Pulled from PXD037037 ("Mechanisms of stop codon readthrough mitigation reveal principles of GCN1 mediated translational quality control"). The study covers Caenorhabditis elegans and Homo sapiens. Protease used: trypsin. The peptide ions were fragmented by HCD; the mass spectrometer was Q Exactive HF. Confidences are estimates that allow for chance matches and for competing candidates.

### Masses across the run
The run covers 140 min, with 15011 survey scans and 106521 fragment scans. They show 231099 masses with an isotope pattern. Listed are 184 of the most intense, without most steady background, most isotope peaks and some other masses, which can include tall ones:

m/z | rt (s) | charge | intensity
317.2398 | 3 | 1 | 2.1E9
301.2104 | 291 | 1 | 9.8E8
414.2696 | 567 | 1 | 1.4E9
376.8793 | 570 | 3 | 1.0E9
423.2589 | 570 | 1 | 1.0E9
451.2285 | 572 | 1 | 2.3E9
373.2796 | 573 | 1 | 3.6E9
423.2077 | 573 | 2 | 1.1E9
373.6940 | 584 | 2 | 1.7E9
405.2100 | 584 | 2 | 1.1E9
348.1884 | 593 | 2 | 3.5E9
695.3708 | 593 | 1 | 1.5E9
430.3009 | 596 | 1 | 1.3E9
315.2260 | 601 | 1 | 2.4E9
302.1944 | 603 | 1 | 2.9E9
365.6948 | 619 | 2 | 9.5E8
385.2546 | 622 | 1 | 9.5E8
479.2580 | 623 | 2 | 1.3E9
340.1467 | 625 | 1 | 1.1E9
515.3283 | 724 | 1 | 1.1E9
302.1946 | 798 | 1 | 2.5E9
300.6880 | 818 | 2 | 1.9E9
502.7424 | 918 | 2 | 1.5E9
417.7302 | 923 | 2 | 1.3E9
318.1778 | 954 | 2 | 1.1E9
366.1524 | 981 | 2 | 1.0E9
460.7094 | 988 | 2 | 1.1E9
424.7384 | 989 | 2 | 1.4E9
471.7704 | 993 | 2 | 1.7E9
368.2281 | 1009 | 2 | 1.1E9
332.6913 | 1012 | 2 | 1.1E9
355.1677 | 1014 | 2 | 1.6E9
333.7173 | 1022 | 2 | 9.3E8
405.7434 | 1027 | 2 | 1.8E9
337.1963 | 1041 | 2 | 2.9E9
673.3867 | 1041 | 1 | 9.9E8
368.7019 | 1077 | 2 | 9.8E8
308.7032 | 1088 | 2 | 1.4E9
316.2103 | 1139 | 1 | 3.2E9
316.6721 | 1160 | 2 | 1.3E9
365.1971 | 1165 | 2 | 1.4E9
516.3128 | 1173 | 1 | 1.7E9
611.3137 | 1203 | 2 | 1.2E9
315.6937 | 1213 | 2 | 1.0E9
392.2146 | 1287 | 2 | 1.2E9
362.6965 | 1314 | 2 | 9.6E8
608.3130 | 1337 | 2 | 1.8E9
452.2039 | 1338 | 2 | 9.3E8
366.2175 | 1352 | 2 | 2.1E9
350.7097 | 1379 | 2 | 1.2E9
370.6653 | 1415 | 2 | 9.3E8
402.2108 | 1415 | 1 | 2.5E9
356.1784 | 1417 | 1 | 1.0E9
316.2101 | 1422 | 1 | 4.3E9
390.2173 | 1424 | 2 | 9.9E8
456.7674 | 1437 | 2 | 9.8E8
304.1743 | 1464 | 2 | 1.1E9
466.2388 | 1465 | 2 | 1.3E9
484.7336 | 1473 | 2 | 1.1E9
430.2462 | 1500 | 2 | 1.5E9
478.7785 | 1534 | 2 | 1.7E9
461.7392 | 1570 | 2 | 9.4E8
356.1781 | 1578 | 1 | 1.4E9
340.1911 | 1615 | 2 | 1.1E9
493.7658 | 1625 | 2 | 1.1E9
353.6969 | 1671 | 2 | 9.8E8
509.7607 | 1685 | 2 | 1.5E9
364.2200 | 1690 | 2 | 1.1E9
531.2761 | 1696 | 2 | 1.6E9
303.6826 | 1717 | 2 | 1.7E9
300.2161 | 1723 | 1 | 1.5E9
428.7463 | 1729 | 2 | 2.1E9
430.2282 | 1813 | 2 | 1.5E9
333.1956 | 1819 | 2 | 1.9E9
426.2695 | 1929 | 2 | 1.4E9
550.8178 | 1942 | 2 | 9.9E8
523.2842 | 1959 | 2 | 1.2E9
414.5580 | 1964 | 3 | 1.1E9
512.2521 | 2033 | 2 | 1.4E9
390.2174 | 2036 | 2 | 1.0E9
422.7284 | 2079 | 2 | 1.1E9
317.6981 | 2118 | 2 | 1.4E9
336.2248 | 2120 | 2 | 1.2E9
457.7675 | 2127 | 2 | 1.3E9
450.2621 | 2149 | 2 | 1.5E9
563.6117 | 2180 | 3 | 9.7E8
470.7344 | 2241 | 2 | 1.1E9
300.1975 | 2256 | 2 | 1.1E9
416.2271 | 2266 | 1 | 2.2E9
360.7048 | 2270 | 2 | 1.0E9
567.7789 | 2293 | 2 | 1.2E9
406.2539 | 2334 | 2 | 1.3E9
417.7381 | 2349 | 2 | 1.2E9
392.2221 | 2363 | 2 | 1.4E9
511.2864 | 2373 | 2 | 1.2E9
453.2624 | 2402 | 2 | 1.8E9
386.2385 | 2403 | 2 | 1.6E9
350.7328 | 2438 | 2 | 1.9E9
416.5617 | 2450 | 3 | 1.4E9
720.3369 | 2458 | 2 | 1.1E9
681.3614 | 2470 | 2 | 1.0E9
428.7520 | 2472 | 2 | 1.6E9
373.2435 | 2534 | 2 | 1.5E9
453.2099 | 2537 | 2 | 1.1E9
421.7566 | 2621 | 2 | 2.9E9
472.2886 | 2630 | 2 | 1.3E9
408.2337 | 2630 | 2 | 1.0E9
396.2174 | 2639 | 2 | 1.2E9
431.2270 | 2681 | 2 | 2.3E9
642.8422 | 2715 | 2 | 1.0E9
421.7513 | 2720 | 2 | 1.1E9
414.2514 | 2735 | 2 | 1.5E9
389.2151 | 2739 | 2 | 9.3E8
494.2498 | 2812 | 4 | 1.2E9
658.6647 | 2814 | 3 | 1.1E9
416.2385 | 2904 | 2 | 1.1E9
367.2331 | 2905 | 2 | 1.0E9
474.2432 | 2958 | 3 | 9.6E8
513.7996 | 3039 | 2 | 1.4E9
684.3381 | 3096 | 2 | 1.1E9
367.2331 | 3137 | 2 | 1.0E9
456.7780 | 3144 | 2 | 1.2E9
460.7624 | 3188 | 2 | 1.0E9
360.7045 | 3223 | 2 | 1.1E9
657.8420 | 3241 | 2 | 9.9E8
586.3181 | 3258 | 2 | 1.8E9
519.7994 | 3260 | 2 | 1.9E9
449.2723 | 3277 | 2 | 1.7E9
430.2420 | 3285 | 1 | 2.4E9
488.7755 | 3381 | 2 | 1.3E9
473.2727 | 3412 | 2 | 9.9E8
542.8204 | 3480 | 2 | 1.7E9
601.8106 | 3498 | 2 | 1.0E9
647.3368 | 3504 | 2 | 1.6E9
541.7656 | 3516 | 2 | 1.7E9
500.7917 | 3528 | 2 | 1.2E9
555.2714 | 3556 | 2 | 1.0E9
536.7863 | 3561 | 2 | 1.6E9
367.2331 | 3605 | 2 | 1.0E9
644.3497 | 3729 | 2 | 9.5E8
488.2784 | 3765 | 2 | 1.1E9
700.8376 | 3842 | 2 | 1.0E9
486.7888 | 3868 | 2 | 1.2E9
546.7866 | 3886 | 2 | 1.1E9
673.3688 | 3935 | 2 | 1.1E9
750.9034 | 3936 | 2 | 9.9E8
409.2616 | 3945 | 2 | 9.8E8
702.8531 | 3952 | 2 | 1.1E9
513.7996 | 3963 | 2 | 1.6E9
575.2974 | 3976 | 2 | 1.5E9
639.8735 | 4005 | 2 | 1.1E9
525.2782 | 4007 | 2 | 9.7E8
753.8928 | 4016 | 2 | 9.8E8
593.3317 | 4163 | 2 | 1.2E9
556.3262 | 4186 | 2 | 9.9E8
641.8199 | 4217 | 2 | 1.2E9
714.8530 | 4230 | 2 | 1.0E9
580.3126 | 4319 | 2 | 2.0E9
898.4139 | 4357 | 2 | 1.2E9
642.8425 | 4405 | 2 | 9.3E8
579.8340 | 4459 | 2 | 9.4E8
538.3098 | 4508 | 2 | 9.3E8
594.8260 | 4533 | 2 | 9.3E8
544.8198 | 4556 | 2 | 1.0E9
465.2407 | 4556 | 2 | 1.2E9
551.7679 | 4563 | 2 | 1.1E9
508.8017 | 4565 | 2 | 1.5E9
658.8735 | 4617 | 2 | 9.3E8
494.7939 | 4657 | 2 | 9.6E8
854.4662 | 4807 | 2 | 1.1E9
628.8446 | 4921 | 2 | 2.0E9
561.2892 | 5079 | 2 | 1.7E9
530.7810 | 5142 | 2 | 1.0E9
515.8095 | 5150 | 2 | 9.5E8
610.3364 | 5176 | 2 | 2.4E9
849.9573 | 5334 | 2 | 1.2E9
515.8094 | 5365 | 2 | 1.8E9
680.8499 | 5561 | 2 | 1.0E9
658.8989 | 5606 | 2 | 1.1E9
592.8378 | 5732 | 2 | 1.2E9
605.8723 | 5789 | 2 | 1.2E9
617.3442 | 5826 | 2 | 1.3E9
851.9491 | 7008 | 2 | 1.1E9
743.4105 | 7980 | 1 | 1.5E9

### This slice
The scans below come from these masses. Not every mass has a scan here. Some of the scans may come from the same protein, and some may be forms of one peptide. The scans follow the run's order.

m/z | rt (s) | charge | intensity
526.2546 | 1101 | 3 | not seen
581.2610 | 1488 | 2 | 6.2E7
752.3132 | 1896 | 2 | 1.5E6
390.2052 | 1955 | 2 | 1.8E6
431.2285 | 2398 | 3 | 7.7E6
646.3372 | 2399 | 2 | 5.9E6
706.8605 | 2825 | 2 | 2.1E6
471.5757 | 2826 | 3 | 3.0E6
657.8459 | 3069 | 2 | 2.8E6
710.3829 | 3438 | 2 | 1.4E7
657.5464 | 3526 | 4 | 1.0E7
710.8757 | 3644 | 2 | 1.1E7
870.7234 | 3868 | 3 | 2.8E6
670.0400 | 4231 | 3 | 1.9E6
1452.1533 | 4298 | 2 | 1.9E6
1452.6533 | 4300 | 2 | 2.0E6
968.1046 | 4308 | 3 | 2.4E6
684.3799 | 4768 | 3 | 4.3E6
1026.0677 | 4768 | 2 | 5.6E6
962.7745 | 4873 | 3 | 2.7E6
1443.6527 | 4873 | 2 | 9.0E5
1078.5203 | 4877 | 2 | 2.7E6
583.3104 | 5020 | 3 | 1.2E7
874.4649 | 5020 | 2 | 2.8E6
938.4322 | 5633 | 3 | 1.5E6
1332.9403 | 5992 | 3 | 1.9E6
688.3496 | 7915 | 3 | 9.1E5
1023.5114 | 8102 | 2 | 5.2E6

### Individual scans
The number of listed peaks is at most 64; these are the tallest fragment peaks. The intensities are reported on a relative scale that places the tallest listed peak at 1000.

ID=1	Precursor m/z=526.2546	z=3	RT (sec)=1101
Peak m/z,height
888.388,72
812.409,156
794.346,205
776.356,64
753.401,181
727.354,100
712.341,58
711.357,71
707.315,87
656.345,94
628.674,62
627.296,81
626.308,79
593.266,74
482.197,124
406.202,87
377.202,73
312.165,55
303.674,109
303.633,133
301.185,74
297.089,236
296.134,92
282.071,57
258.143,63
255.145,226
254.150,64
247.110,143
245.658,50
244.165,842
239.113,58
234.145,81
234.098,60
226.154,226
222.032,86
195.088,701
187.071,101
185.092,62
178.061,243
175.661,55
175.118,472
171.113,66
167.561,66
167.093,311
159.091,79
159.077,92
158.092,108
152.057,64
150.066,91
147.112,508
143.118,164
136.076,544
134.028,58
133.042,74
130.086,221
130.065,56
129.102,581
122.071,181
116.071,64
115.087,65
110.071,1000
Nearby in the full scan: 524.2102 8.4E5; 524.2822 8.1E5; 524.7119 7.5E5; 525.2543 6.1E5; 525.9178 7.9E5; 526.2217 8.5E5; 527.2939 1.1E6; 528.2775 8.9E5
Best hit: GHTAM(+15.99)LHTGSWHPK via the M+1 peak
P(correct): 0.99
Could also be: none found
Source protein: WD repeat-containing protein 70 (WDR70, Q9NW82, Homo sapiens)
Fragment ions: 147.11 -> y1 | 244.17 -> y2 | 711.36 -> y6 | 812.41 -> y7 | 195.09 -> b2 | 296.13 -> b3 | 627.30 -> b6 | 129.10 -> y1-H2O | 130.09 -> y1-NH3 | 226.15 -> y2-H2O | 167.09 -> a2 | 110.07 -> H immonium | 159.09 -> W immonium

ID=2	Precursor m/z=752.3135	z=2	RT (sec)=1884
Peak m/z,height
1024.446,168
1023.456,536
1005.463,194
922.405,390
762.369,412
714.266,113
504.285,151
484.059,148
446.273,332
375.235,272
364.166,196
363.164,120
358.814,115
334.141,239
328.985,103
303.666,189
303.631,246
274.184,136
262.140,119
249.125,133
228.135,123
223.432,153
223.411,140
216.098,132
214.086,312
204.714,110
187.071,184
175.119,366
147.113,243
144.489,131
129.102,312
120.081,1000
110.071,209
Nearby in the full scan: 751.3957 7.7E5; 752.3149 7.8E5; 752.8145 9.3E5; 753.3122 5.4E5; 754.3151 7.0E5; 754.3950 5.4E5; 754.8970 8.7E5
Best hit: GEFM(+15.99)TC(+57.02)SNDATVR
P(correct): 0.99
Could also be: none found
Source protein: WD repeat-containing protein 70 (WDR70, Q9NW82, Homo sapiens)
Fragment ions: 175.12 -> y1 | 274.18 -> y2 | 375.24 -> y3 | 446.27 -> y4 | 762.37 -> y7 | 922.41 -> y8 | 1023.46 -> y9 | 187.07 -> b2 | 334.14 -> b3 | 120.08 -> F immonium

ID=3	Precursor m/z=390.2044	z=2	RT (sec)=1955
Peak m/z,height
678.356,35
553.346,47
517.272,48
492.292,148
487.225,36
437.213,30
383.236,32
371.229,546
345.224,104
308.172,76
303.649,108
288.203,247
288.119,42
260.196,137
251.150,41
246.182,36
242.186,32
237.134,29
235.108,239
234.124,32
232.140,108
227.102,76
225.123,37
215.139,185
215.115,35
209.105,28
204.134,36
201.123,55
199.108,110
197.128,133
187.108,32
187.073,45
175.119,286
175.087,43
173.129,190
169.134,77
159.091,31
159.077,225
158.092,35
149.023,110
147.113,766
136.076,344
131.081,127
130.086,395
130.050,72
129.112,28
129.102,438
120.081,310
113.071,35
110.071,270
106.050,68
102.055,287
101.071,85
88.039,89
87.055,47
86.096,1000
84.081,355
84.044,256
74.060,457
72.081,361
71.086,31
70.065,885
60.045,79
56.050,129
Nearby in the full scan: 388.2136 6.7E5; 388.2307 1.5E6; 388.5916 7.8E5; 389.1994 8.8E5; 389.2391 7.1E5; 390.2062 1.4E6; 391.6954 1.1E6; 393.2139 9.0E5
Best hit: TGEFLGR
P(correct): 0.90
Could also be: none found
Source protein: Sodium/potassium-transporting ATPase subunit beta-3 (ATP1B3, P54709, Homo sapiens)
Fragment ions: 175.12 -> y1 | 232.14 -> y2 | 345.22 -> y3 | 492.29 -> y4 | 678.36 -> y6 | 159.08 -> b2 | 288.12 -> b3 | 158.09 -> y1-NH3 | 215.12 -> y2-NH3 | 74.06 -> a1 | 131.08 -> a2 | 84.04 -> E-H2O immonium | 86.10 -> L/I immonium | 102.06 -> E immonium | 120.08 -> F immonium | 129.11 -> R immonium

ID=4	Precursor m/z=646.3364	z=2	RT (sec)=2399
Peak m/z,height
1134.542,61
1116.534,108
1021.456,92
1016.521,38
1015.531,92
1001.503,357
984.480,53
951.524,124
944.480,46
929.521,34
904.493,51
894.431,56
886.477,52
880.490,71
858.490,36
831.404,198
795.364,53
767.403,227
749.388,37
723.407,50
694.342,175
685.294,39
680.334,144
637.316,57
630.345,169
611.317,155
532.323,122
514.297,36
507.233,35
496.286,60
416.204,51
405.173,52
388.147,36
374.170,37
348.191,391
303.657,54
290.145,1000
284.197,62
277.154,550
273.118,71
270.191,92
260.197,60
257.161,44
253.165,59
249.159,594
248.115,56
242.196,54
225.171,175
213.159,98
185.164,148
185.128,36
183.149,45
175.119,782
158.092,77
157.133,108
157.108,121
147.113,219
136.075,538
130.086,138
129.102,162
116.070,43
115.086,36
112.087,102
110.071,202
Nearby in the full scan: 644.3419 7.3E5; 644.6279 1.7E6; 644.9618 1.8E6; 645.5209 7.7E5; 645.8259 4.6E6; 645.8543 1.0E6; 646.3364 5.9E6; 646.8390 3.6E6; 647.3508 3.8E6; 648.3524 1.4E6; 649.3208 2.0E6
Best hit: YLAIHGM(+15.99)ETLK
P(correct): 0.99
Could also be: none found
Source protein: Zinc finger protein 346 (ZNF346, Q9UL40, Homo sapiens)
Fragment ions: 147.11 -> y1 | 260.20 -> y2 | 637.32 -> y5 | 694.34 -> y6 | 831.40 -> y7 | 416.20 -> y7²⁺ | 944.48 -> y8 | 1015.53 -> y9 | 277.15 -> b2 | 348.19 -> b3 | 129.10 -> y1-H2O | 130.09 -> y1-NH3 | 630.35 -> y6-CH4SO | 767.40 -> y7-CH4SO | 880.49 -> y8-CH4SO | 951.52 -> y9-CH4SO | 249.16 -> a2 | 110.07 -> H immonium | 136.08 -> Y immonium

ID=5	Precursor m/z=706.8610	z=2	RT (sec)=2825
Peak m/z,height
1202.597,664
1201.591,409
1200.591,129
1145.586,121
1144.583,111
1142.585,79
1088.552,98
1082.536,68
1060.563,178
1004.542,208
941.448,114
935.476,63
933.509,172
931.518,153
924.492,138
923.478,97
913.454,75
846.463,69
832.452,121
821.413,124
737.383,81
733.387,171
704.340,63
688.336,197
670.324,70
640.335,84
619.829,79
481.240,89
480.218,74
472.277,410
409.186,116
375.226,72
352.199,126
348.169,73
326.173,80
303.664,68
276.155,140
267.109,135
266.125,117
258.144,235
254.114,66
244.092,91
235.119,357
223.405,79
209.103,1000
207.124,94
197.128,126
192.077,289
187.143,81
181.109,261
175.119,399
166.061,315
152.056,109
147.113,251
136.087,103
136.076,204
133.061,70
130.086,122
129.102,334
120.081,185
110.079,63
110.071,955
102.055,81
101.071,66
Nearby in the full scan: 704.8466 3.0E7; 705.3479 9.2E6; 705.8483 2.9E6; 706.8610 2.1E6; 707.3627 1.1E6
Best hit: SSPHASLGGFPVEK
P(correct): 0.99
Could also be: none found
Source protein: Homeobox protein Hox-D13 (HOXD13, P35453, Homo sapiens)
Fragment ions: 147.11 -> y1 | 276.16 -> y2 | 375.23 -> y3 | 472.28 -> y4 | 733.39 -> y7 | 846.46 -> y8 | 933.51 -> y9 | 1004.54 -> y10 | 619.83 -> y12²⁺ | 409.19 -> b4 | 480.22 -> b5 | 941.45 -> b10 | 129.10 -> y1-H2O | 130.09 -> y1-NH3 | 258.14 -> y2-H2O | 254.11 -> b3-H2O | 913.45 -> a10 | 326.17 -> internal-PVE | 102.06 -> E immonium | 110.07 -> H immonium | 120.08 -> F immonium

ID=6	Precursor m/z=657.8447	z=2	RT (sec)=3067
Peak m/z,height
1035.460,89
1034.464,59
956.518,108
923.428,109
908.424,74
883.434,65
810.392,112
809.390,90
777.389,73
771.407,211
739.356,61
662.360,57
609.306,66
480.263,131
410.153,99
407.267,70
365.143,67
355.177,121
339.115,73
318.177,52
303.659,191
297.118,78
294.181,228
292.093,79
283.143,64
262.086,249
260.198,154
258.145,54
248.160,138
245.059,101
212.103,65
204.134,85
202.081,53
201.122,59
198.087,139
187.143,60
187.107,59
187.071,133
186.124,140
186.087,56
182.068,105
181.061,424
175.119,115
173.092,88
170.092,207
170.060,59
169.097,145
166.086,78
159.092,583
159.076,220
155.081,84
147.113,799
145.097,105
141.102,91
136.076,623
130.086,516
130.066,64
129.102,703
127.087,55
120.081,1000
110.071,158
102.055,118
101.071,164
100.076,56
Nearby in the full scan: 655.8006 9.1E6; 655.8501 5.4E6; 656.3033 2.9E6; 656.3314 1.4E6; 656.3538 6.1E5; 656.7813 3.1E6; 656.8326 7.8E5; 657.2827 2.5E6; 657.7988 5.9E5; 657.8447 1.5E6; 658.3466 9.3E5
Best hit: ATWK(+57.02)SNYFLK
P(correct): 0.90
Could also be: none found
Source protein: Large ribosomal subunit protein uL10 (RPLP0, P05388, Homo sapiens) (or a close relative)
Fragment ions: 147.11 -> y1 | 260.20 -> y2 | 407.27 -> y3 | 771.41 -> y6 | 956.52 -> y7 | 173.09 -> b2 | 908.42 -> b7 | 129.10 -> y1-H2O | 130.09 -> y1-NH3 | 155.08 -> b2-H2O | 145.10 -> a2 | 202.08 -> internal-SN | 365.14 -> internal-SNY | 120.08 -> F immonium | 136.08 -> Y immonium | 159.09 -> W immonium

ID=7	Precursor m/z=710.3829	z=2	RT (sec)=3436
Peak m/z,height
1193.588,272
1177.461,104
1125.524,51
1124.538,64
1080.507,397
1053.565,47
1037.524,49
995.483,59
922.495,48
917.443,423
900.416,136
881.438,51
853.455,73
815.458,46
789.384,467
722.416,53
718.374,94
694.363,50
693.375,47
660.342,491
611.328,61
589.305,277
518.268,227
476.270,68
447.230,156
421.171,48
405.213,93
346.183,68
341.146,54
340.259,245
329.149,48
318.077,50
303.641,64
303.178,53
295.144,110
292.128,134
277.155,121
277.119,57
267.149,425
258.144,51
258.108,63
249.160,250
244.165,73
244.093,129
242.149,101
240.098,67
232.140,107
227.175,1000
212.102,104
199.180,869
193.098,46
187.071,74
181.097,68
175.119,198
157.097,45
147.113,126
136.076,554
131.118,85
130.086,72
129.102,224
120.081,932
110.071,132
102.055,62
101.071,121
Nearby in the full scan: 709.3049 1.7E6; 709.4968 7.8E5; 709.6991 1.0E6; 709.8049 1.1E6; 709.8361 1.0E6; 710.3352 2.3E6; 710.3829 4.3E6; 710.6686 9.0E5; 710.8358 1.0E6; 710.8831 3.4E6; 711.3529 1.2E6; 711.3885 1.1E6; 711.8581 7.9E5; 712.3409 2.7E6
Best hit: LILYQEAAATNGR
P(correct): 0.99
Could also be: none found
Source protein: Nucleoporin NDC1 (NDC1, Q9BTX1, Homo sapiens)
Fragment ions: 175.12 -> y1 | 232.14 -> y2 | 346.18 -> y3 | 447.23 -> y4 | 518.27 -> y5 | 589.31 -> y6 | 660.34 -> y7 | 789.38 -> y8 | 917.44 -> y9 | 1080.51 -> y10 | 1193.59 -> y11 | 227.18 -> b2 | 340.26 -> b3 | 900.42 -> y9-NH3 | 199.18 -> a2 | 240.10 -> internal-QE-H2O | 249.16 -> internal-LY-CO | 258.11 -> internal-QE | 277.16 -> internal-LY | 292.13 -> internal-YQ | 405.21 -> internal-LYQ | 421.17 -> internal-YQE | 101.07 -> Q immonium | 102.06 -> E immonium | 136.08 -> Y immonium

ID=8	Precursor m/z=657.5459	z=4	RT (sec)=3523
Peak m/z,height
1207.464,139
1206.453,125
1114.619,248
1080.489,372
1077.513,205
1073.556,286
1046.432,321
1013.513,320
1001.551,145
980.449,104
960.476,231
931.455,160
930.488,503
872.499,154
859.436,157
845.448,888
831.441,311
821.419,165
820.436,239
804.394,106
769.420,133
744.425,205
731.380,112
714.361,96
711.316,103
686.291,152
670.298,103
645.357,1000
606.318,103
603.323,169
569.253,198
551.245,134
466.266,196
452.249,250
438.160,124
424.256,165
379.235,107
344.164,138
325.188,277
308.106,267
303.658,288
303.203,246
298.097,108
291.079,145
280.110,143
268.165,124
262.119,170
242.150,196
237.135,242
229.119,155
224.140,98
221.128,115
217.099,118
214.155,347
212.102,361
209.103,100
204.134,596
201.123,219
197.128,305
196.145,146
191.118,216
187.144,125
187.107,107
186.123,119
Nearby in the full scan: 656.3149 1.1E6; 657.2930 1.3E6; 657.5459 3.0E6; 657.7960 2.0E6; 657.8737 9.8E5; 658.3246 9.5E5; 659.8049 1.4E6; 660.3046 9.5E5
Best hit: FC(+57.02)SLC(+57.02)HATFNDPVM(+15.99)AQQHYVGK via the M+1 peak
P(correct): 0.80
Could also be: FC(+57.02)SLC(+57.02)HATFN(+0.98)DPVM(+15.99)AQQHYVGK [0.10]
A deamidated peptide is hard to tell from a heavier isotope of the unmodified one.
Source protein: Zinc finger protein 346 (ZNF346, Q9UL40, Homo sapiens)
Fragment ions under the best match: 204.13 -> y2 | 303.20 -> y3 | 466.27 -> y4 | 603.32 -> y5 | 731.38 -> y6 | 859.44 -> y7 | 1077.51 -> y9 | 308.11 -> b2 | 186.12 -> y2-H2O | 187.11 -> y2-NH3 | 714.36 -> y6-NH3 | 1013.51 -> y9-CH4SO | 280.11 -> a2

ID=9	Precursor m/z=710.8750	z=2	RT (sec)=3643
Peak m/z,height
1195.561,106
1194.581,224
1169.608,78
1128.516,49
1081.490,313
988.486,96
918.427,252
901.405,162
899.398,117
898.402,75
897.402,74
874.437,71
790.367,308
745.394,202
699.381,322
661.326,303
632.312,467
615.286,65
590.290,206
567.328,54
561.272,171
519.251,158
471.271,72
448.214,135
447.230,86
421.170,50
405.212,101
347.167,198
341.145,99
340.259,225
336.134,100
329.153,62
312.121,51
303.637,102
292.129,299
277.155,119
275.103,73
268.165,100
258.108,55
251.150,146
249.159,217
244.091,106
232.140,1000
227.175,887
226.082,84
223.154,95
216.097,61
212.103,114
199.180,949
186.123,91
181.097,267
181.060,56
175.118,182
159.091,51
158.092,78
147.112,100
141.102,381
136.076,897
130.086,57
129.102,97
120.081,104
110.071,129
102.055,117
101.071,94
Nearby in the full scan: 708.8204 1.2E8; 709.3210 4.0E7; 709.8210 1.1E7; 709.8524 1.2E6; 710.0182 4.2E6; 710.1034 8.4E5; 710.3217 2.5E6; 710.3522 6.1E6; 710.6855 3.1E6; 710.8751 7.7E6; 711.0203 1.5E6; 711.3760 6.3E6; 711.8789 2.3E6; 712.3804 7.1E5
Compared with scan 7, the neutral mass is about 0.98 Da heavier. Recurring here: that scan's b2, b3, y1 and y2. Moved by the same mass: scan 7's y3 to 347.17, y4 to 448.21, y5 to 519.25, y6 to 590.29, y7 to 661.33.
Best hit: LILYQEAAATN(+0.98)GR
P(correct): 0.99
Could also be: none found
Source protein: Nucleoporin NDC1 (NDC1, Q9BTX1, Homo sapiens)
Fragment ions: 175.12 -> y1 | 232.14 -> y2 | 347.17 -> y3 | 448.21 -> y4 | 519.25 -> y5 | 590.29 -> y6 | 661.33 -> y7 | 790.37 -> y8 | 918.43 -> y9 | 1081.49 -> y10 | 1194.58 -> y11 | 227.18 -> b2 | 340.26 -> b3 | 158.09 -> y1-NH3 | 901.41 -> y9-NH3 | 199.18 -> a2 | 249.16 -> internal-LY-CO | 258.11 -> internal-QE | 277.16 -> internal-LY | 292.13 -> internal-YQ | 405.21 -> internal-LYQ | 421.17 -> internal-YQE | 101.07 -> Q immonium | 102.06 -> E immonium | 136.08 -> Y immonium

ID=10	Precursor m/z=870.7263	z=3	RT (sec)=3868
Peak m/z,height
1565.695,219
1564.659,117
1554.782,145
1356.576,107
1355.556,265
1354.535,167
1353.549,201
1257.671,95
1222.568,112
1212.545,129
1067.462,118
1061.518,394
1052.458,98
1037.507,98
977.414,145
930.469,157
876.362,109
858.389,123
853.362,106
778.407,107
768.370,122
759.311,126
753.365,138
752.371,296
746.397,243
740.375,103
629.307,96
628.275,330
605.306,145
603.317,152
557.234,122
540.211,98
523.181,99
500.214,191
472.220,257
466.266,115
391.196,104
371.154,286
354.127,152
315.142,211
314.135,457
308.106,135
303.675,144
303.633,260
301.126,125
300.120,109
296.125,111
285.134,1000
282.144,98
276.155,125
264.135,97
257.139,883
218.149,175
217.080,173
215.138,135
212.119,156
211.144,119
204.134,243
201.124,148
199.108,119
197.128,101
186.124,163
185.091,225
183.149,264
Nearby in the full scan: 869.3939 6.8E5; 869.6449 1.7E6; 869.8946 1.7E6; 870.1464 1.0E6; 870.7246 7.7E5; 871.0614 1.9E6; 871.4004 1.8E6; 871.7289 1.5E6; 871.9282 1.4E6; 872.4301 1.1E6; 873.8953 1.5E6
Best hit: FC(+57.02)SLC(+57.02)HATFNDPVMAQQHYVGK
P(correct): 0.90
Could also be: none found
Source protein: Zinc finger protein 346 (ZNF346, Q9UL40, Homo sapiens)
Fragment ions: 204.13 -> y2 | 466.27 -> y4 | 603.32 -> y5 | 930.47 -> y8 | 1061.52 -> y9 | 308.11 -> b2 | 876.36 -> b7 | 977.41 -> b8 | 1353.55 -> b11 | 186.12 -> y2-H2O

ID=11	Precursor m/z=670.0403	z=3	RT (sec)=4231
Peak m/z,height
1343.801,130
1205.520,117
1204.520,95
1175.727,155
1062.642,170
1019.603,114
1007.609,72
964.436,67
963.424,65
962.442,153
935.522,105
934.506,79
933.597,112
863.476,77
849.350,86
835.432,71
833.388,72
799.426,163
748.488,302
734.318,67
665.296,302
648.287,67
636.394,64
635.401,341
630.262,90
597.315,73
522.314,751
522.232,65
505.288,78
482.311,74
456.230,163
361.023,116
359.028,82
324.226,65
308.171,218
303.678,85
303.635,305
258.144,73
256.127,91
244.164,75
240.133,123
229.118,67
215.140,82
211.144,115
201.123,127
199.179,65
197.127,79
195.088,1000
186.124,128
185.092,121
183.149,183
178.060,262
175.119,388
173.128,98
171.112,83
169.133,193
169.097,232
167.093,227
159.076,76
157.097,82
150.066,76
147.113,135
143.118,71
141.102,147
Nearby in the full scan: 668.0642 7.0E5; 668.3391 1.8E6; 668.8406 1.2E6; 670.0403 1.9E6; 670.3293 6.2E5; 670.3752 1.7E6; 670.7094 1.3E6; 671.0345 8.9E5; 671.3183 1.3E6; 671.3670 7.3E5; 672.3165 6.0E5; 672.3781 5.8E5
Best hit: GHLENNPALEK(+57.02)LLPHIR
P(correct): 0.75
Could also be: none found
Source protein: Large ribosomal subunit protein uL10 (RPLP0, P05388, Homo sapiens), if the peptide is right
Fragment ions: 175.12 -> y1 | 522.31 -> y4 | 635.40 -> y5 | 748.49 -> y6 | 933.60 -> y7 | 1062.64 -> y8 | 1175.73 -> y9 | 1343.80 -> y11 | 195.09 -> b2 | 308.17 -> b3 | 665.30 -> b6 | 833.39 -> b8 | 505.29 -> y4-NH3 | 167.09 -> a2 | 141.10 -> internal-PA-CO | 169.10 -> internal-PA | 183.15 -> internal-LP-CO | 211.14 -> internal-LP | 324.23 -> internal-LLP

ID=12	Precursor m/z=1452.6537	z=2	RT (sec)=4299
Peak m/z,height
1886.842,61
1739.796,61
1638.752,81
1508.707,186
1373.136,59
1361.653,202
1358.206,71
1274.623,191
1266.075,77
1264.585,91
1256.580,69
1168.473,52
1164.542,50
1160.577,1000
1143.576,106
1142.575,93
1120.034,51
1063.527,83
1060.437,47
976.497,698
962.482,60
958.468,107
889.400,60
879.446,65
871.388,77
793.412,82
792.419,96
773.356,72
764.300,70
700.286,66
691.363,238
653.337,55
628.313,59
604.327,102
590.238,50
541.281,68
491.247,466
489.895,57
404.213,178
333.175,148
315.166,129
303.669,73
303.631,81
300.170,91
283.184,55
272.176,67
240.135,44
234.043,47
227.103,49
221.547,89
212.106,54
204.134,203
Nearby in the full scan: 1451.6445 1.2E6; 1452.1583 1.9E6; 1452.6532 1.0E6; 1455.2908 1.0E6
Best hit: LWTSASDQQM(+15.99)TEFSNPSPSTSISAEGK via the M+2 peak
P(correct): 0.95
Could also be: none found
Source protein: Nucleoporin NDC1 (NDC1, Q9BTX1, Homo sapiens)
Fragment ions: 204.13 -> y2 | 333.18 -> y3 | 404.21 -> y4 | 491.25 -> y5 | 604.33 -> y6 | 691.36 -> y7 | 792.42 -> y8 | 879.45 -> y9 | 976.50 -> y10 | 1063.53 -> y11 | 1160.58 -> y12 | 1274.62 -> y13 | 1361.65 -> y14 | 1508.71 -> y15 | 300.17 -> b2 | 889.40 -> b8 | 315.17 -> y3-H2O | 958.47 -> y10-H2O | 1142.58 -> y12-H2O | 541.28 -> b5-H2O | 628.31 -> b6-H2O | 871.39 -> b8-H2O | 272.18 -> a2 | 1143.58 -> y12-H2O isotope

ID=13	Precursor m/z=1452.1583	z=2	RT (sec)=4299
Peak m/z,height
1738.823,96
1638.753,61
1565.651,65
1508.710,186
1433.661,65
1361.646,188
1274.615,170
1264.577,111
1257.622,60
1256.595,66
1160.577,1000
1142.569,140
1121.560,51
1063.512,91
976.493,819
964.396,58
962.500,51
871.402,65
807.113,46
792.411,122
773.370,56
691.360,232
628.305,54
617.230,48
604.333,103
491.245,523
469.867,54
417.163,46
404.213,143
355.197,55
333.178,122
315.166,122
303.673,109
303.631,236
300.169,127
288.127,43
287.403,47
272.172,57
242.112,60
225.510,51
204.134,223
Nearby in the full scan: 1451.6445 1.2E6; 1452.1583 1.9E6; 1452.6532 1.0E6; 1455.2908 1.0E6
Best hit: LWTSASDQQM(+15.99)TEFSNPSPSTSISAEGK via the M+1 peak
P(correct): 0.98
Could also be: none found
Source protein: Nucleoporin NDC1 (NDC1, Q9BTX1, Homo sapiens)
Fragment ions: 204.13 -> y2 | 333.18 -> y3 | 404.21 -> y4 | 491.25 -> y5 | 604.33 -> y6 | 691.36 -> y7 | 792.41 -> y8 | 976.49 -> y10 | 1063.51 -> y11 | 1160.58 -> y12 | 1274.62 -> y13 | 1361.65 -> y14 | 1508.71 -> y15 | 1738.82 -> y17 | 300.17 -> b2 | 315.17 -> y3-H2O | 1142.57 -> y12-H2O | 1256.60 -> y13-H2O | 628.31 -> b6-H2O | 871.40 -> b8-H2O | 272.17 -> a2

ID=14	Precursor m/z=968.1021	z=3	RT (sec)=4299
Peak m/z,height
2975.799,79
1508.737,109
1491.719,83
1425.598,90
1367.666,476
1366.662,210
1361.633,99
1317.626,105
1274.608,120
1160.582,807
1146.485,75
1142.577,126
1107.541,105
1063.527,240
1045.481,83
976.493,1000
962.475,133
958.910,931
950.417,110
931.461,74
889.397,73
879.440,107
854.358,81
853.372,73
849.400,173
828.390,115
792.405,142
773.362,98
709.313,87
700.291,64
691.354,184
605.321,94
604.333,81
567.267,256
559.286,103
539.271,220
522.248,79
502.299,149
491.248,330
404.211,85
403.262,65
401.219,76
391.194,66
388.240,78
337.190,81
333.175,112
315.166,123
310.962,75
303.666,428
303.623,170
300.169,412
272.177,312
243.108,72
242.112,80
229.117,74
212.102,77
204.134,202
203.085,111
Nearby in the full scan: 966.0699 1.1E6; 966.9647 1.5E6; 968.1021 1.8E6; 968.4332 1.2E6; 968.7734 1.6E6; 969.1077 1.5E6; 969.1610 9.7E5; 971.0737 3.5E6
Best hit: LWTSASDQQM(+15.99)TEFSNPSPSTSISAEGK
P(correct): 0.99
Could also be: none found
Source protein: Nucleoporin NDC1 (NDC1, Q9BTX1, Homo sapiens)
Fragment ions: 204.13 -> y2 | 333.18 -> y3 | 404.21 -> y4 | 491.25 -> y5 | 604.33 -> y6 | 691.35 -> y7 | 792.41 -> y8 | 879.44 -> y9 | 976.49 -> y10 | 1063.53 -> y11 | 1160.58 -> y12 | 1274.61 -> y13 | 1361.63 -> y14 | 1508.74 -> y15 | 300.17 -> b2 | 401.22 -> b3 | 559.29 -> b5 | 889.40 -> b8 | 315.17 -> y3-H2O | 1142.58 -> y12-H2O | 1491.72 -> y15-NH3 | 1146.49 -> b10-H2O | 272.18 -> a2 | 212.10 -> internal-NP

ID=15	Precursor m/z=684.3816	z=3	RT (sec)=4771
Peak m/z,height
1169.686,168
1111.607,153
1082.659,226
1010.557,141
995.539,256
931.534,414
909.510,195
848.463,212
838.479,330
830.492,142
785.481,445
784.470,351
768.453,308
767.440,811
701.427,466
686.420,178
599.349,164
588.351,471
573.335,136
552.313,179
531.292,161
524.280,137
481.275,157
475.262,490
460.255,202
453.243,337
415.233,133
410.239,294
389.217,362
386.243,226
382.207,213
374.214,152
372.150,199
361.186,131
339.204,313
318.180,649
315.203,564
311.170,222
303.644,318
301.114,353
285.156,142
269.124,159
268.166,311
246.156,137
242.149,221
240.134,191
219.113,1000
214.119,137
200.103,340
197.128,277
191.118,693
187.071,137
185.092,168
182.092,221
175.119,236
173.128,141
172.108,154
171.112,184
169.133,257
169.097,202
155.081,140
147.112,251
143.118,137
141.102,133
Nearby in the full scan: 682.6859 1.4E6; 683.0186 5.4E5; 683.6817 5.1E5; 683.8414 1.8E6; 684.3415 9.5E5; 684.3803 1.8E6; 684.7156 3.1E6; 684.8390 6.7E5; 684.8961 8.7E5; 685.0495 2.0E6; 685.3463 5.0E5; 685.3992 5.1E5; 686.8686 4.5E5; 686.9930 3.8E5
Best hit: AFVAAAPVAAATTAAPAAAAAPAK
P(correct): 0.99
Could also be: none found
Source protein: Large ribosomal subunit protein uL10 (RPLP0, P05388, Homo sapiens)
Fragment ions: 147.11 -> y1 | 315.20 -> y3 | 386.24 -> y4 | 599.35 -> y7 | 767.44 -> y9 | 838.48 -> y10 | 909.51 -> y11 | 1010.56 -> y12 | 1111.61 -> y13 | 219.11 -> b2 | 318.18 -> b3 | 389.22 -> b4 | 460.26 -> b5 | 531.29 -> b6 | 191.12 -> a2 | 214.12 -> internal-AAA | 240.13 -> internal-AAP | 242.15 -> internal-VAA | 268.17 -> internal-APV | 285.16 -> internal-AAAA | 311.17 -> internal-AAAP | 339.20 -> internal-AAPV | 382.21 -> internal-PAAAA | 410.24 -> internal-PVAAA | 453.24 -> internal-PAAAAA

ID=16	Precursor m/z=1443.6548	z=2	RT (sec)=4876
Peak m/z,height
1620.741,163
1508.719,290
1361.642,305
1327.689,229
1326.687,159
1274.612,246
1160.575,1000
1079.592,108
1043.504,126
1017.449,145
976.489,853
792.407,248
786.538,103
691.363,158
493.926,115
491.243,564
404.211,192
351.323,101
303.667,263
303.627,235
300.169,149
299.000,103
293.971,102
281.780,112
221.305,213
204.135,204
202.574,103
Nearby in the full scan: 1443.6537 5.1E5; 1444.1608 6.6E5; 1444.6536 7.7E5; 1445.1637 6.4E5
Against scan 14, this peptide measures about 15.99 Da lighter. Recurring here: that scan's y5, y7, y8, y10, y12, y13, y14 and y15.
Best hit: LWTSASDQQMTEFSNPSPSTSISAEGK
P(correct): 0.90
Could also be: none found
Source protein: Nucleoporin NDC1 (NDC1, Q9BTX1, Homo sapiens)
Fragment ions: 204.14 -> y2 | 404.21 -> y4 | 491.24 -> y5 | 691.36 -> y7 | 792.41 -> y8 | 976.49 -> y10 | 1160.58 -> y12 | 1274.61 -> y13 | 1361.64 -> y14 | 1508.72 -> y15 | 300.17 -> b2 | 1017.45 -> b9 | 1620.74 -> y16-NH3

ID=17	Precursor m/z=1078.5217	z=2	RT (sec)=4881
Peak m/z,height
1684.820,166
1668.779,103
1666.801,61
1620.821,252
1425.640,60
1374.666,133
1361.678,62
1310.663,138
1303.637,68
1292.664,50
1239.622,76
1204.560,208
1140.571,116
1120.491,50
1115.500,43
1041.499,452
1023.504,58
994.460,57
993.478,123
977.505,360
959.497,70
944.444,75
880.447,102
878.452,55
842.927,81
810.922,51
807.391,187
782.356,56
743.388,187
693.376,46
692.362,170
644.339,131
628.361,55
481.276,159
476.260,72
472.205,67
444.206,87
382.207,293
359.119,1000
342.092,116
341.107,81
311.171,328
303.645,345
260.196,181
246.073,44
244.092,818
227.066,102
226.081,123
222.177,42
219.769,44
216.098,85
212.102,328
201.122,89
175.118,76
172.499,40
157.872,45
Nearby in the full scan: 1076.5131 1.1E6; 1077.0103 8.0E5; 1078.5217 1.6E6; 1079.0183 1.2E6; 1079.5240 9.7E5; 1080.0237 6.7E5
Best hit: NEDIPNVAVYPHN(+0.98)GM(+15.99)IDLK
P(correct): 0.99
Could also be: none found
Source protein: Sodium/potassium-transporting ATPase subunit beta-3 (ATP1B3, P54709, Homo sapiens)
Fragment ions: 260.20 -> y2 | 692.36 -> y6 | 807.39 -> y7 | 944.44 -> y8 | 1041.50 -> y9 | 1204.56 -> y10 | 1303.64 -> y11 | 1374.67 -> y12 | 1684.82 -> y15 | 842.93 -> y15²⁺ | 244.09 -> b2 | 359.12 -> b3 | 472.21 -> b4 | 782.36 -> b7 | 628.36 -> y6-CH4SO | 743.39 -> y7-CH4SO | 880.45 -> y8-CH4SO | 977.51 -> y9-CH4SO | 1023.50 -> y9-H2O | 1140.57 -> y10-CH4SO | 1310.66 -> y12-CH4SO | 1666.80 -> y15-H2O | 810.92 -> y15-CH4SO²⁺ | 226.08 -> b2-H2O | 227.07 -> b2-NH3 | 341.11 -> b3-H2O | 342.09 -> b3-NH3 | 216.10 -> a2 | 444.21 -> a4 | 212.10 -> internal-PN | 311.17 -> internal-PNV | 382.21 -> internal-PNVA | 481.28 -> internal-PNVAV | 644.34 -> internal-PNVAVY

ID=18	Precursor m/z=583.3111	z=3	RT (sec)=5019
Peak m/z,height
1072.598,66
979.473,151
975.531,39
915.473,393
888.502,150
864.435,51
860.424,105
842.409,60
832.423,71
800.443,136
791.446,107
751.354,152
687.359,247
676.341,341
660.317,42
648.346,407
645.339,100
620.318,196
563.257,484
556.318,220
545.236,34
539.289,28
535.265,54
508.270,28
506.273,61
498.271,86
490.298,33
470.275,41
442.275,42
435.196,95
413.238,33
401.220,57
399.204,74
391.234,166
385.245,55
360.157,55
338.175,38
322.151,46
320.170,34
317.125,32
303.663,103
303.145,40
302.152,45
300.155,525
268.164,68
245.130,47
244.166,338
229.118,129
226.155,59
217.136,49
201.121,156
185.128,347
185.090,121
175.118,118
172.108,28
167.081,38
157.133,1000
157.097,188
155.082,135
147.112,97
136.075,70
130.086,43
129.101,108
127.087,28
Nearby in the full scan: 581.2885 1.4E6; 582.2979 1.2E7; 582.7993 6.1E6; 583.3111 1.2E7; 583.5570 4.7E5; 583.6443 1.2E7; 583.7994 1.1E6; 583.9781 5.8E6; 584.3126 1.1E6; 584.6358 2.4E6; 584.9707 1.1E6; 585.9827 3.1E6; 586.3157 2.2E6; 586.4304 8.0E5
Best hit: YRDQIPSPGLMVFPK
P(correct): 0.99
Could also be: none found
Source protein: Sodium/potassium-transporting ATPase subunit beta-3 (ATP1B3, P54709, Homo sapiens)
Fragment ions: 147.11 -> y1 | 244.17 -> y2 | 391.23 -> y3 | 490.30 -> y4 | 791.45 -> y7 | 888.50 -> y8 | 975.53 -> y9 | 1072.60 -> y10 | 320.17 -> b2 | 435.20 -> b3 | 563.26 -> b4 | 676.34 -> b5 | 860.42 -> b7 | 129.10 -> y1-H2O | 130.09 -> y1-NH3 | 226.16 -> y2-H2O | 303.15 -> b2-NH3 | 842.41 -> b7-H2O | 535.27 -> a4 | 648.35 -> a5 | 268.16 -> internal-PGL | 302.15 -> internal-GLM | 399.20 -> internal-PGLM | 401.22 -> internal-GLMV | 498.27 -> internal-PGLMV | 645.34 -> internal-PGLMVF | 136.08 -> Y immonium

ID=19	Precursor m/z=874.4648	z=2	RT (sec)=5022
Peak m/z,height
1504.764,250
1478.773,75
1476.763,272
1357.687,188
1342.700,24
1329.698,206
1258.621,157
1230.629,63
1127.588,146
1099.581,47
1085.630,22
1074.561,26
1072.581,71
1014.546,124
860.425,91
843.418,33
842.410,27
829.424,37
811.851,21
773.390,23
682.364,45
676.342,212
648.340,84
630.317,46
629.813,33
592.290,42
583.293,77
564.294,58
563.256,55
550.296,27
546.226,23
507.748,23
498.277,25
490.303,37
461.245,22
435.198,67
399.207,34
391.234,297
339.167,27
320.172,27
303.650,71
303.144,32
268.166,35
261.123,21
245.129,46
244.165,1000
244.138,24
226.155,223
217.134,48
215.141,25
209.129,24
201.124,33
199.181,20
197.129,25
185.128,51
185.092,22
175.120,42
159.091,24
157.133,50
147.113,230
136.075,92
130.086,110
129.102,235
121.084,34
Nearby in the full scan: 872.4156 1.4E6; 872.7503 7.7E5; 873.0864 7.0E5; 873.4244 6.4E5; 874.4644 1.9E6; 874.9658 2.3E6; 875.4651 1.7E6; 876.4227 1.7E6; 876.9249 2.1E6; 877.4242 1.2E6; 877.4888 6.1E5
Same neutral mass as scan 18, at another charge and at about the same time. Shared peaks include scan 18's b4, b5, b7, y1, y2, y3, y4 and y10.
Best hit: YRDQIPSPGLMVFPK
P(correct): 0.99
Could also be: none found
Source protein: Sodium/potassium-transporting ATPase subunit beta-3 (ATP1B3, P54709, Homo sapiens)
Fragment ions: 147.11 -> y1 | 244.17 -> y2 | 391.23 -> y3 | 490.30 -> y4 | 1072.58 -> y10 | 320.17 -> b2 | 435.20 -> b3 | 563.26 -> b4 | 676.34 -> b5 | 773.39 -> b6 | 860.43 -> b7 | 507.75 -> b9²⁺ | 1127.59 -> b10 | 564.29 -> b10²⁺ | 1258.62 -> b11 | 629.81 -> b11²⁺ | 1357.69 -> b12 | 1504.76 -> b13 | 129.10 -> y1-H2O | 130.09 -> y1-NH3 | 226.16 -> y2-H2O | 303.14 -> b2-NH3 | 546.23 -> b4-NH3 | 842.41 -> b7-H2O | 1099.58 -> a10 | 1230.63 -> a11 | 1329.70 -> a12 | 1476.76 -> a13 | 185.09 -> internal-PS | 217.13 -> internal-FP-CO | 245.13 -> internal-FP | 268.17 -> internal-PGL | 339.17 -> internal-PSPG | 399.21 -> internal-PGLM | 498.28 -> internal-PGLMV | 583.29 -> internal-PSPGLM | 136.08 -> Y immonium | 630.32 -> b11²⁺ isotope

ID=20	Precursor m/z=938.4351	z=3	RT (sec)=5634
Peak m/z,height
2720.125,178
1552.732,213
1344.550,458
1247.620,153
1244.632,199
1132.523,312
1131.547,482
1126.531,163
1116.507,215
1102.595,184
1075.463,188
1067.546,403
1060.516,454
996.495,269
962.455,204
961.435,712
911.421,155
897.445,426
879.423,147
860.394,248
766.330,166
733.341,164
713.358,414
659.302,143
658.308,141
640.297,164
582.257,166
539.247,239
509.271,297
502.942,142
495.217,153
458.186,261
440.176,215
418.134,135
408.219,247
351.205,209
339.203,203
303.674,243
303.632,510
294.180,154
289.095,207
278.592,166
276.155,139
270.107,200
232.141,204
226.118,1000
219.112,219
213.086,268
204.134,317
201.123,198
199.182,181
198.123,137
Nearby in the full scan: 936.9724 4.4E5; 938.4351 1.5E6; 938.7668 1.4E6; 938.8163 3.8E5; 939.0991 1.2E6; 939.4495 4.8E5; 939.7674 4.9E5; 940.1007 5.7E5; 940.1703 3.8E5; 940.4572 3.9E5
Best hit: SGPSEVTGSDASGPDPQLAVTM(+15.99)GFTGFGK
P(correct): 0.99
Could also be: none found
Source protein: WD repeat-containing protein 70 (WDR70, Q9NW82, Homo sapiens)
Fragment ions: 204.13 -> y2 | 351.21 -> y3 | 408.22 -> y4 | 509.27 -> y5 | 713.36 -> y7 | 860.39 -> y8 | 961.44 -> y9 | 1060.52 -> y10 | 1131.55 -> y11 | 1244.63 -> y12 | 458.19 -> b5 | 658.31 -> b7 | 1075.46 -> b12 | 1344.55 -> b15 | 897.45 -> y9-CH4SO | 1067.55 -> y11-CH4SO | 440.18 -> b5-H2O | 539.25 -> b6-H2O | 640.30 -> b7-H2O | 270.11 -> internal-GPD | 339.20 -> internal-PQL

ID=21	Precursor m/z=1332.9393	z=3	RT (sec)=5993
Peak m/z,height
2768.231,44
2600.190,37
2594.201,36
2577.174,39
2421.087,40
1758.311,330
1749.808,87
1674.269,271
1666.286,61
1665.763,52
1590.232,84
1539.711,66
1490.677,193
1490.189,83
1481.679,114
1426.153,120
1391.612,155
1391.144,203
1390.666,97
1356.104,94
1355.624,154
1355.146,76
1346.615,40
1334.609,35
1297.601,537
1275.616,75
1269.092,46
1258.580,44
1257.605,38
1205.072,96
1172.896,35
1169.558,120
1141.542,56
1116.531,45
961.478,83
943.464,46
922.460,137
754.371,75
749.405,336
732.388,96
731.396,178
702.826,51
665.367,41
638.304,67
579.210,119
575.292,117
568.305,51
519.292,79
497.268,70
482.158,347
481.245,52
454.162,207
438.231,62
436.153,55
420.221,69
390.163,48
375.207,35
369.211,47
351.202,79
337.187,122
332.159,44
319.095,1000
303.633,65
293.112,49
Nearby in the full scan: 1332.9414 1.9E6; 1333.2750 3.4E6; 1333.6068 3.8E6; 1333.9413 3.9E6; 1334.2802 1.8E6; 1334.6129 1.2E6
Best hit: (+42.01)-M(+15.99)EYPAPATVQAADGGAAGPYSSSELLEGQEPDGVRFDR
P(correct): 0.90
Could also be: none found
Source protein: Zinc finger protein 346 (ZNF346, Q9UL40, Homo sapiens)
Fragment ions: 749.41 -> y6 | 375.21 -> y6²⁺ | 961.48 -> y8 | 481.25 -> y8²⁺ | 1275.62 -> y11 | 638.30 -> y11²⁺ | 702.83 -> y12²⁺ | 1169.56 -> y21²⁺ | 1205.07 -> y22²⁺ | 1269.09 -> y24²⁺ | 2594.20 -> y25 | 1297.60 -> y25²⁺ | 1355.15 -> y26²⁺ | 1390.67 -> y27²⁺ | 1426.15 -> y28²⁺ | 1490.19 -> y29²⁺ | 1539.71 -> y30²⁺ | 1590.23 -> y31²⁺ | 1674.27 -> y33²⁺ | 1758.31 -> y35²⁺ | 319.10 -> b2 | 482.16 -> b3 | 579.21 -> b4 | 731.40 -> y6-H2O | 732.39 -> y6-NH3 | 943.46 -> y8-H2O | 1257.61 -> y11-H2O | 1258.58 -> y11-NH3 | 2577.17 -> y25-NH3 | 1346.62 -> y26-NH3²⁺ | 1481.68 -> y29-NH3²⁺ | 1665.76 -> y33-NH3²⁺ | 1749.81 -> y35-NH3²⁺ | 454.16 -> a3 | 293.11 -> internal-EY | 332.16 -> internal-YPA | 337.19 -> internal-PAPA | 369.21 -> internal-PATV | 390.16 -> internal-EYP | 438.23 -> internal-PAPAT | 497.27 -> internal-PATVQ | 568.31 -> internal-PATVQA

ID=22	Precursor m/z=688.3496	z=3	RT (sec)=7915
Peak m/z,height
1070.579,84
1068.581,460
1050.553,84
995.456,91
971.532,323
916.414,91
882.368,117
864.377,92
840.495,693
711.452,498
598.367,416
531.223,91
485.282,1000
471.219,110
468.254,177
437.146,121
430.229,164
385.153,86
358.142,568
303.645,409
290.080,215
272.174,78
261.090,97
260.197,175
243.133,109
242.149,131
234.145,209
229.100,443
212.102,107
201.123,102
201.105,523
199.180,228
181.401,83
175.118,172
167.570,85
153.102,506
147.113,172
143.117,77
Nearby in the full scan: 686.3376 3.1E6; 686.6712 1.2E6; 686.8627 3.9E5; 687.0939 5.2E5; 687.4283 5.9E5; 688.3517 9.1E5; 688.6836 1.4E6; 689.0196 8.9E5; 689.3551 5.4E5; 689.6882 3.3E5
Best hit: QLC(+57.02)EFFGIPMEILPNVR
P(correct): 0.99
Could also be: none found
Source protein: Glycerol kinase (GK, P32189, Homo sapiens)
Fragment ions: 175.12 -> y1 | 485.28 -> y4 | 598.37 -> y5 | 711.45 -> y6 | 840.50 -> y7 | 971.53 -> y8 | 1068.58 -> y9 | 242.15 -> b2 | 531.22 -> b4 | 882.37 -> b7 | 995.46 -> b8 | 468.25 -> y4-NH3 | 385.15 -> b3-NH3 | 864.38 -> b7-H2O | 201.11 -> internal-PM-CO | 212.10 -> internal-PN | 229.10 -> internal-PM | 243.13 -> internal-EI | 261.09 -> internal-ME | 290.08 -> internal-C(+57.02)E | 358.14 -> internal-PME | 437.15 -> internal-C(+57.02)EF

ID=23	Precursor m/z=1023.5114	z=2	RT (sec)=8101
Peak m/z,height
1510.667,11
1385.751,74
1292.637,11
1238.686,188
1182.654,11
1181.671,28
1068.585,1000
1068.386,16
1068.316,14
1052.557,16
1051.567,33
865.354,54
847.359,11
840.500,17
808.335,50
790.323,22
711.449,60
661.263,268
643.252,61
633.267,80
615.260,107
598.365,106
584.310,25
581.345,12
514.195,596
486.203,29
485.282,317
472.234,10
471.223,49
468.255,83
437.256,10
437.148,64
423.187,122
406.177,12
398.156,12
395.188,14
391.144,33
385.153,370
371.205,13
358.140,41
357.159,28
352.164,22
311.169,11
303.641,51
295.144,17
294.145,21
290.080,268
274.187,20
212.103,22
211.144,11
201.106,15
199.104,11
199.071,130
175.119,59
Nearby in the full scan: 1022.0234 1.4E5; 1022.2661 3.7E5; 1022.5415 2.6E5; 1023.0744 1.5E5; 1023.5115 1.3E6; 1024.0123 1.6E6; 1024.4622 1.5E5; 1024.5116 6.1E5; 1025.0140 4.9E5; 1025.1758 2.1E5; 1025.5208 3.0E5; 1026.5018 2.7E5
Relative to scan 22, this peptide measures about 17.02 Da lighter. Shared peaks include scan 22's y1, y4, y5, y6, y7 and y9. Moved by the same mass: that scan's b4 to 514.20, b7 to 865.35.
Best hit: (-17.03)-QLC(+57.02)EFFGIPMEILPNVR
P(correct): 0.99
Could also be: none found
Source protein: Glycerol kinase (GK, P32189, Homo sapiens)
Fragment ions: 175.12 -> y1 | 274.19 -> y2 | 485.28 -> y4 | 598.37 -> y5 | 711.45 -> y6 | 840.50 -> y7 | 1068.59 -> y9 | 1181.67 -> y10 | 1238.69 -> y11 | 1385.75 -> y12 | 385.15 -> b3 | 514.20 -> b4 | 661.26 -> b5 | 808.34 -> b6 | 865.35 -> b7 | 371.21 -> y3-NH3 | 468.26 -> y4-NH3 | 581.35 -> y5-NH3 | 1051.57 -> y9-NH3 | 643.25 -> b5-H2O | 790.32 -> b6-H2O | 357.16 -> a3 | 486.20 -> a4 | 633.27 -> a5 | 211.14 -> internal-IP | 212.10 -> internal-PN | 290.08 -> internal-C(+57.02)E | 295.14 -> internal-FF | 311.17 -> internal-PNV | 352.16 -> internal-FFG | 358.14 -> internal-PME | 437.15 -> internal-C(+57.02)EF | 471.22 -> internal-IPME | 584.31 -> internal-PMEIL

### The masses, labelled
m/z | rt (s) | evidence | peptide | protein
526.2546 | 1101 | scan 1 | GHTAM(+15.99)LHTGSWHPK via the M+1 peak | WDR70
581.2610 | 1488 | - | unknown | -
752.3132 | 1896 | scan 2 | GEFM(+15.99)TC(+57.02)SNDATVR | WDR70
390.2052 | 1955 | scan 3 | TGEFLGR | ATP1B3
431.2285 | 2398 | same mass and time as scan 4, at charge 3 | YLAIHGM(+15.99)ETLK | ZNF346
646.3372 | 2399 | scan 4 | YLAIHGM(+15.99)ETLK | ZNF346
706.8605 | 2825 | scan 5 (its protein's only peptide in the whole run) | SSPHASLGGFPVEK | HOXD13 (rests on one peptide)
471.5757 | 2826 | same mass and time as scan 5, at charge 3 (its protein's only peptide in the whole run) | SSPHASLGGFPVEK | HOXD13 (rests on one peptide)
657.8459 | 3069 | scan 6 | ATWK(+57.02)SNYFLK | RPLP0 (or a close relative)
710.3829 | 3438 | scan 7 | LILYQEAAATNGR | NDC1
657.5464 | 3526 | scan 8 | FC(+57.02)SLC(+57.02)HATFNDPVM(+15.99)AQQHYVGK via the M+1 peak (uncertain) | ZNF346
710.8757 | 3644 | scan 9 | LILYQEAAATN(+0.98)GR | NDC1
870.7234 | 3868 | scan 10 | FC(+57.02)SLC(+57.02)HATFNDPVMAQQHYVGK | ZNF346
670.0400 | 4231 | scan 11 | GHLENNPALEK(+57.02)LLPHIR (uncertain) | RPLP0, if the peptide is right
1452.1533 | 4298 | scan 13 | LWTSASDQQM(+15.99)TEFSNPSPSTSISAEGK via the M+1 peak | NDC1
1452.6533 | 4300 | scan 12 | LWTSASDQQM(+15.99)TEFSNPSPSTSISAEGK via the M+2 peak | NDC1
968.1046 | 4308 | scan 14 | LWTSASDQQM(+15.99)TEFSNPSPSTSISAEGK | NDC1
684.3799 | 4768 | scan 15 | AFVAAAPVAAATTAAPAAAAAPAK | RPLP0
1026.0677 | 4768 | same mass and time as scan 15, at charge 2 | AFVAAAPVAAATTAAPAAAAAPAK | RPLP0
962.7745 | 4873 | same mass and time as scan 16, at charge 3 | LWTSASDQQMTEFSNPSPSTSISAEGK | NDC1
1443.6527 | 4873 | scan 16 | LWTSASDQQMTEFSNPSPSTSISAEGK | NDC1
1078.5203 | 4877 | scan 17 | NEDIPNVAVYPHN(+0.98)GM(+15.99)IDLK | ATP1B3
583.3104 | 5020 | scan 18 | YRDQIPSPGLMVFPK | ATP1B3
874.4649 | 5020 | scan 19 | YRDQIPSPGLMVFPK | ATP1B3
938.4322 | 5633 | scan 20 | SGPSEVTGSDASGPDPQLAVTM(+15.99)GFTGFGK | WDR70
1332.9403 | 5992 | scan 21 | (+42.01)-M(+15.99)EYPAPATVQAADGGAAGPYSSSELLEGQEPDGVRFDR | ZNF346
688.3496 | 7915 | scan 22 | QLC(+57.02)EFFGIPMEILPNVR | GK
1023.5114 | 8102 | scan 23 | (-17.03)-QLC(+57.02)EFFGIPMEILPNVR | GK

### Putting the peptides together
- Scans 1, 2 and 20: 3 peptides of WD repeat-containing protein 70 (WDR70, Q9NW82, Homo sapiens). These scans cover residues 4-32, 281-294 and 297-309 of its 654 residues.
- Scans 3, 17, 18 and 19: 3 peptides of Sodium/potassium-transporting ATPase subunit beta-3 (ATP1B3, P54709, Homo sapiens). These scans cover residues 25-31, 72-86 and 195-213 of its 279 residues.
- Scans 4, 8, 10 and 21: 3 peptides of Zinc finger protein 346 (ZNF346, Q9UL40, Homo sapiens). These scans cover residues 1-38, 104-114 and 186-207 of its 294 residues.
- Scans 6 and 15: 2 peptides of Large ribosomal subunit protein uL10 (RPLP0, P05388, Homo sapiens). These scans cover residues 7-16 and 274-297 of its 317 residues. 1 of the peptides could also come from a close relative. Scan 11 may belong here too.
- Scans 7, 9, 12, 13, 14 and 16: 2 peptides of Nucleoporin NDC1 (NDC1, Q9BTX1, Homo sapiens). These scans cover residues 380-392 and 484-510 of its 674 residues.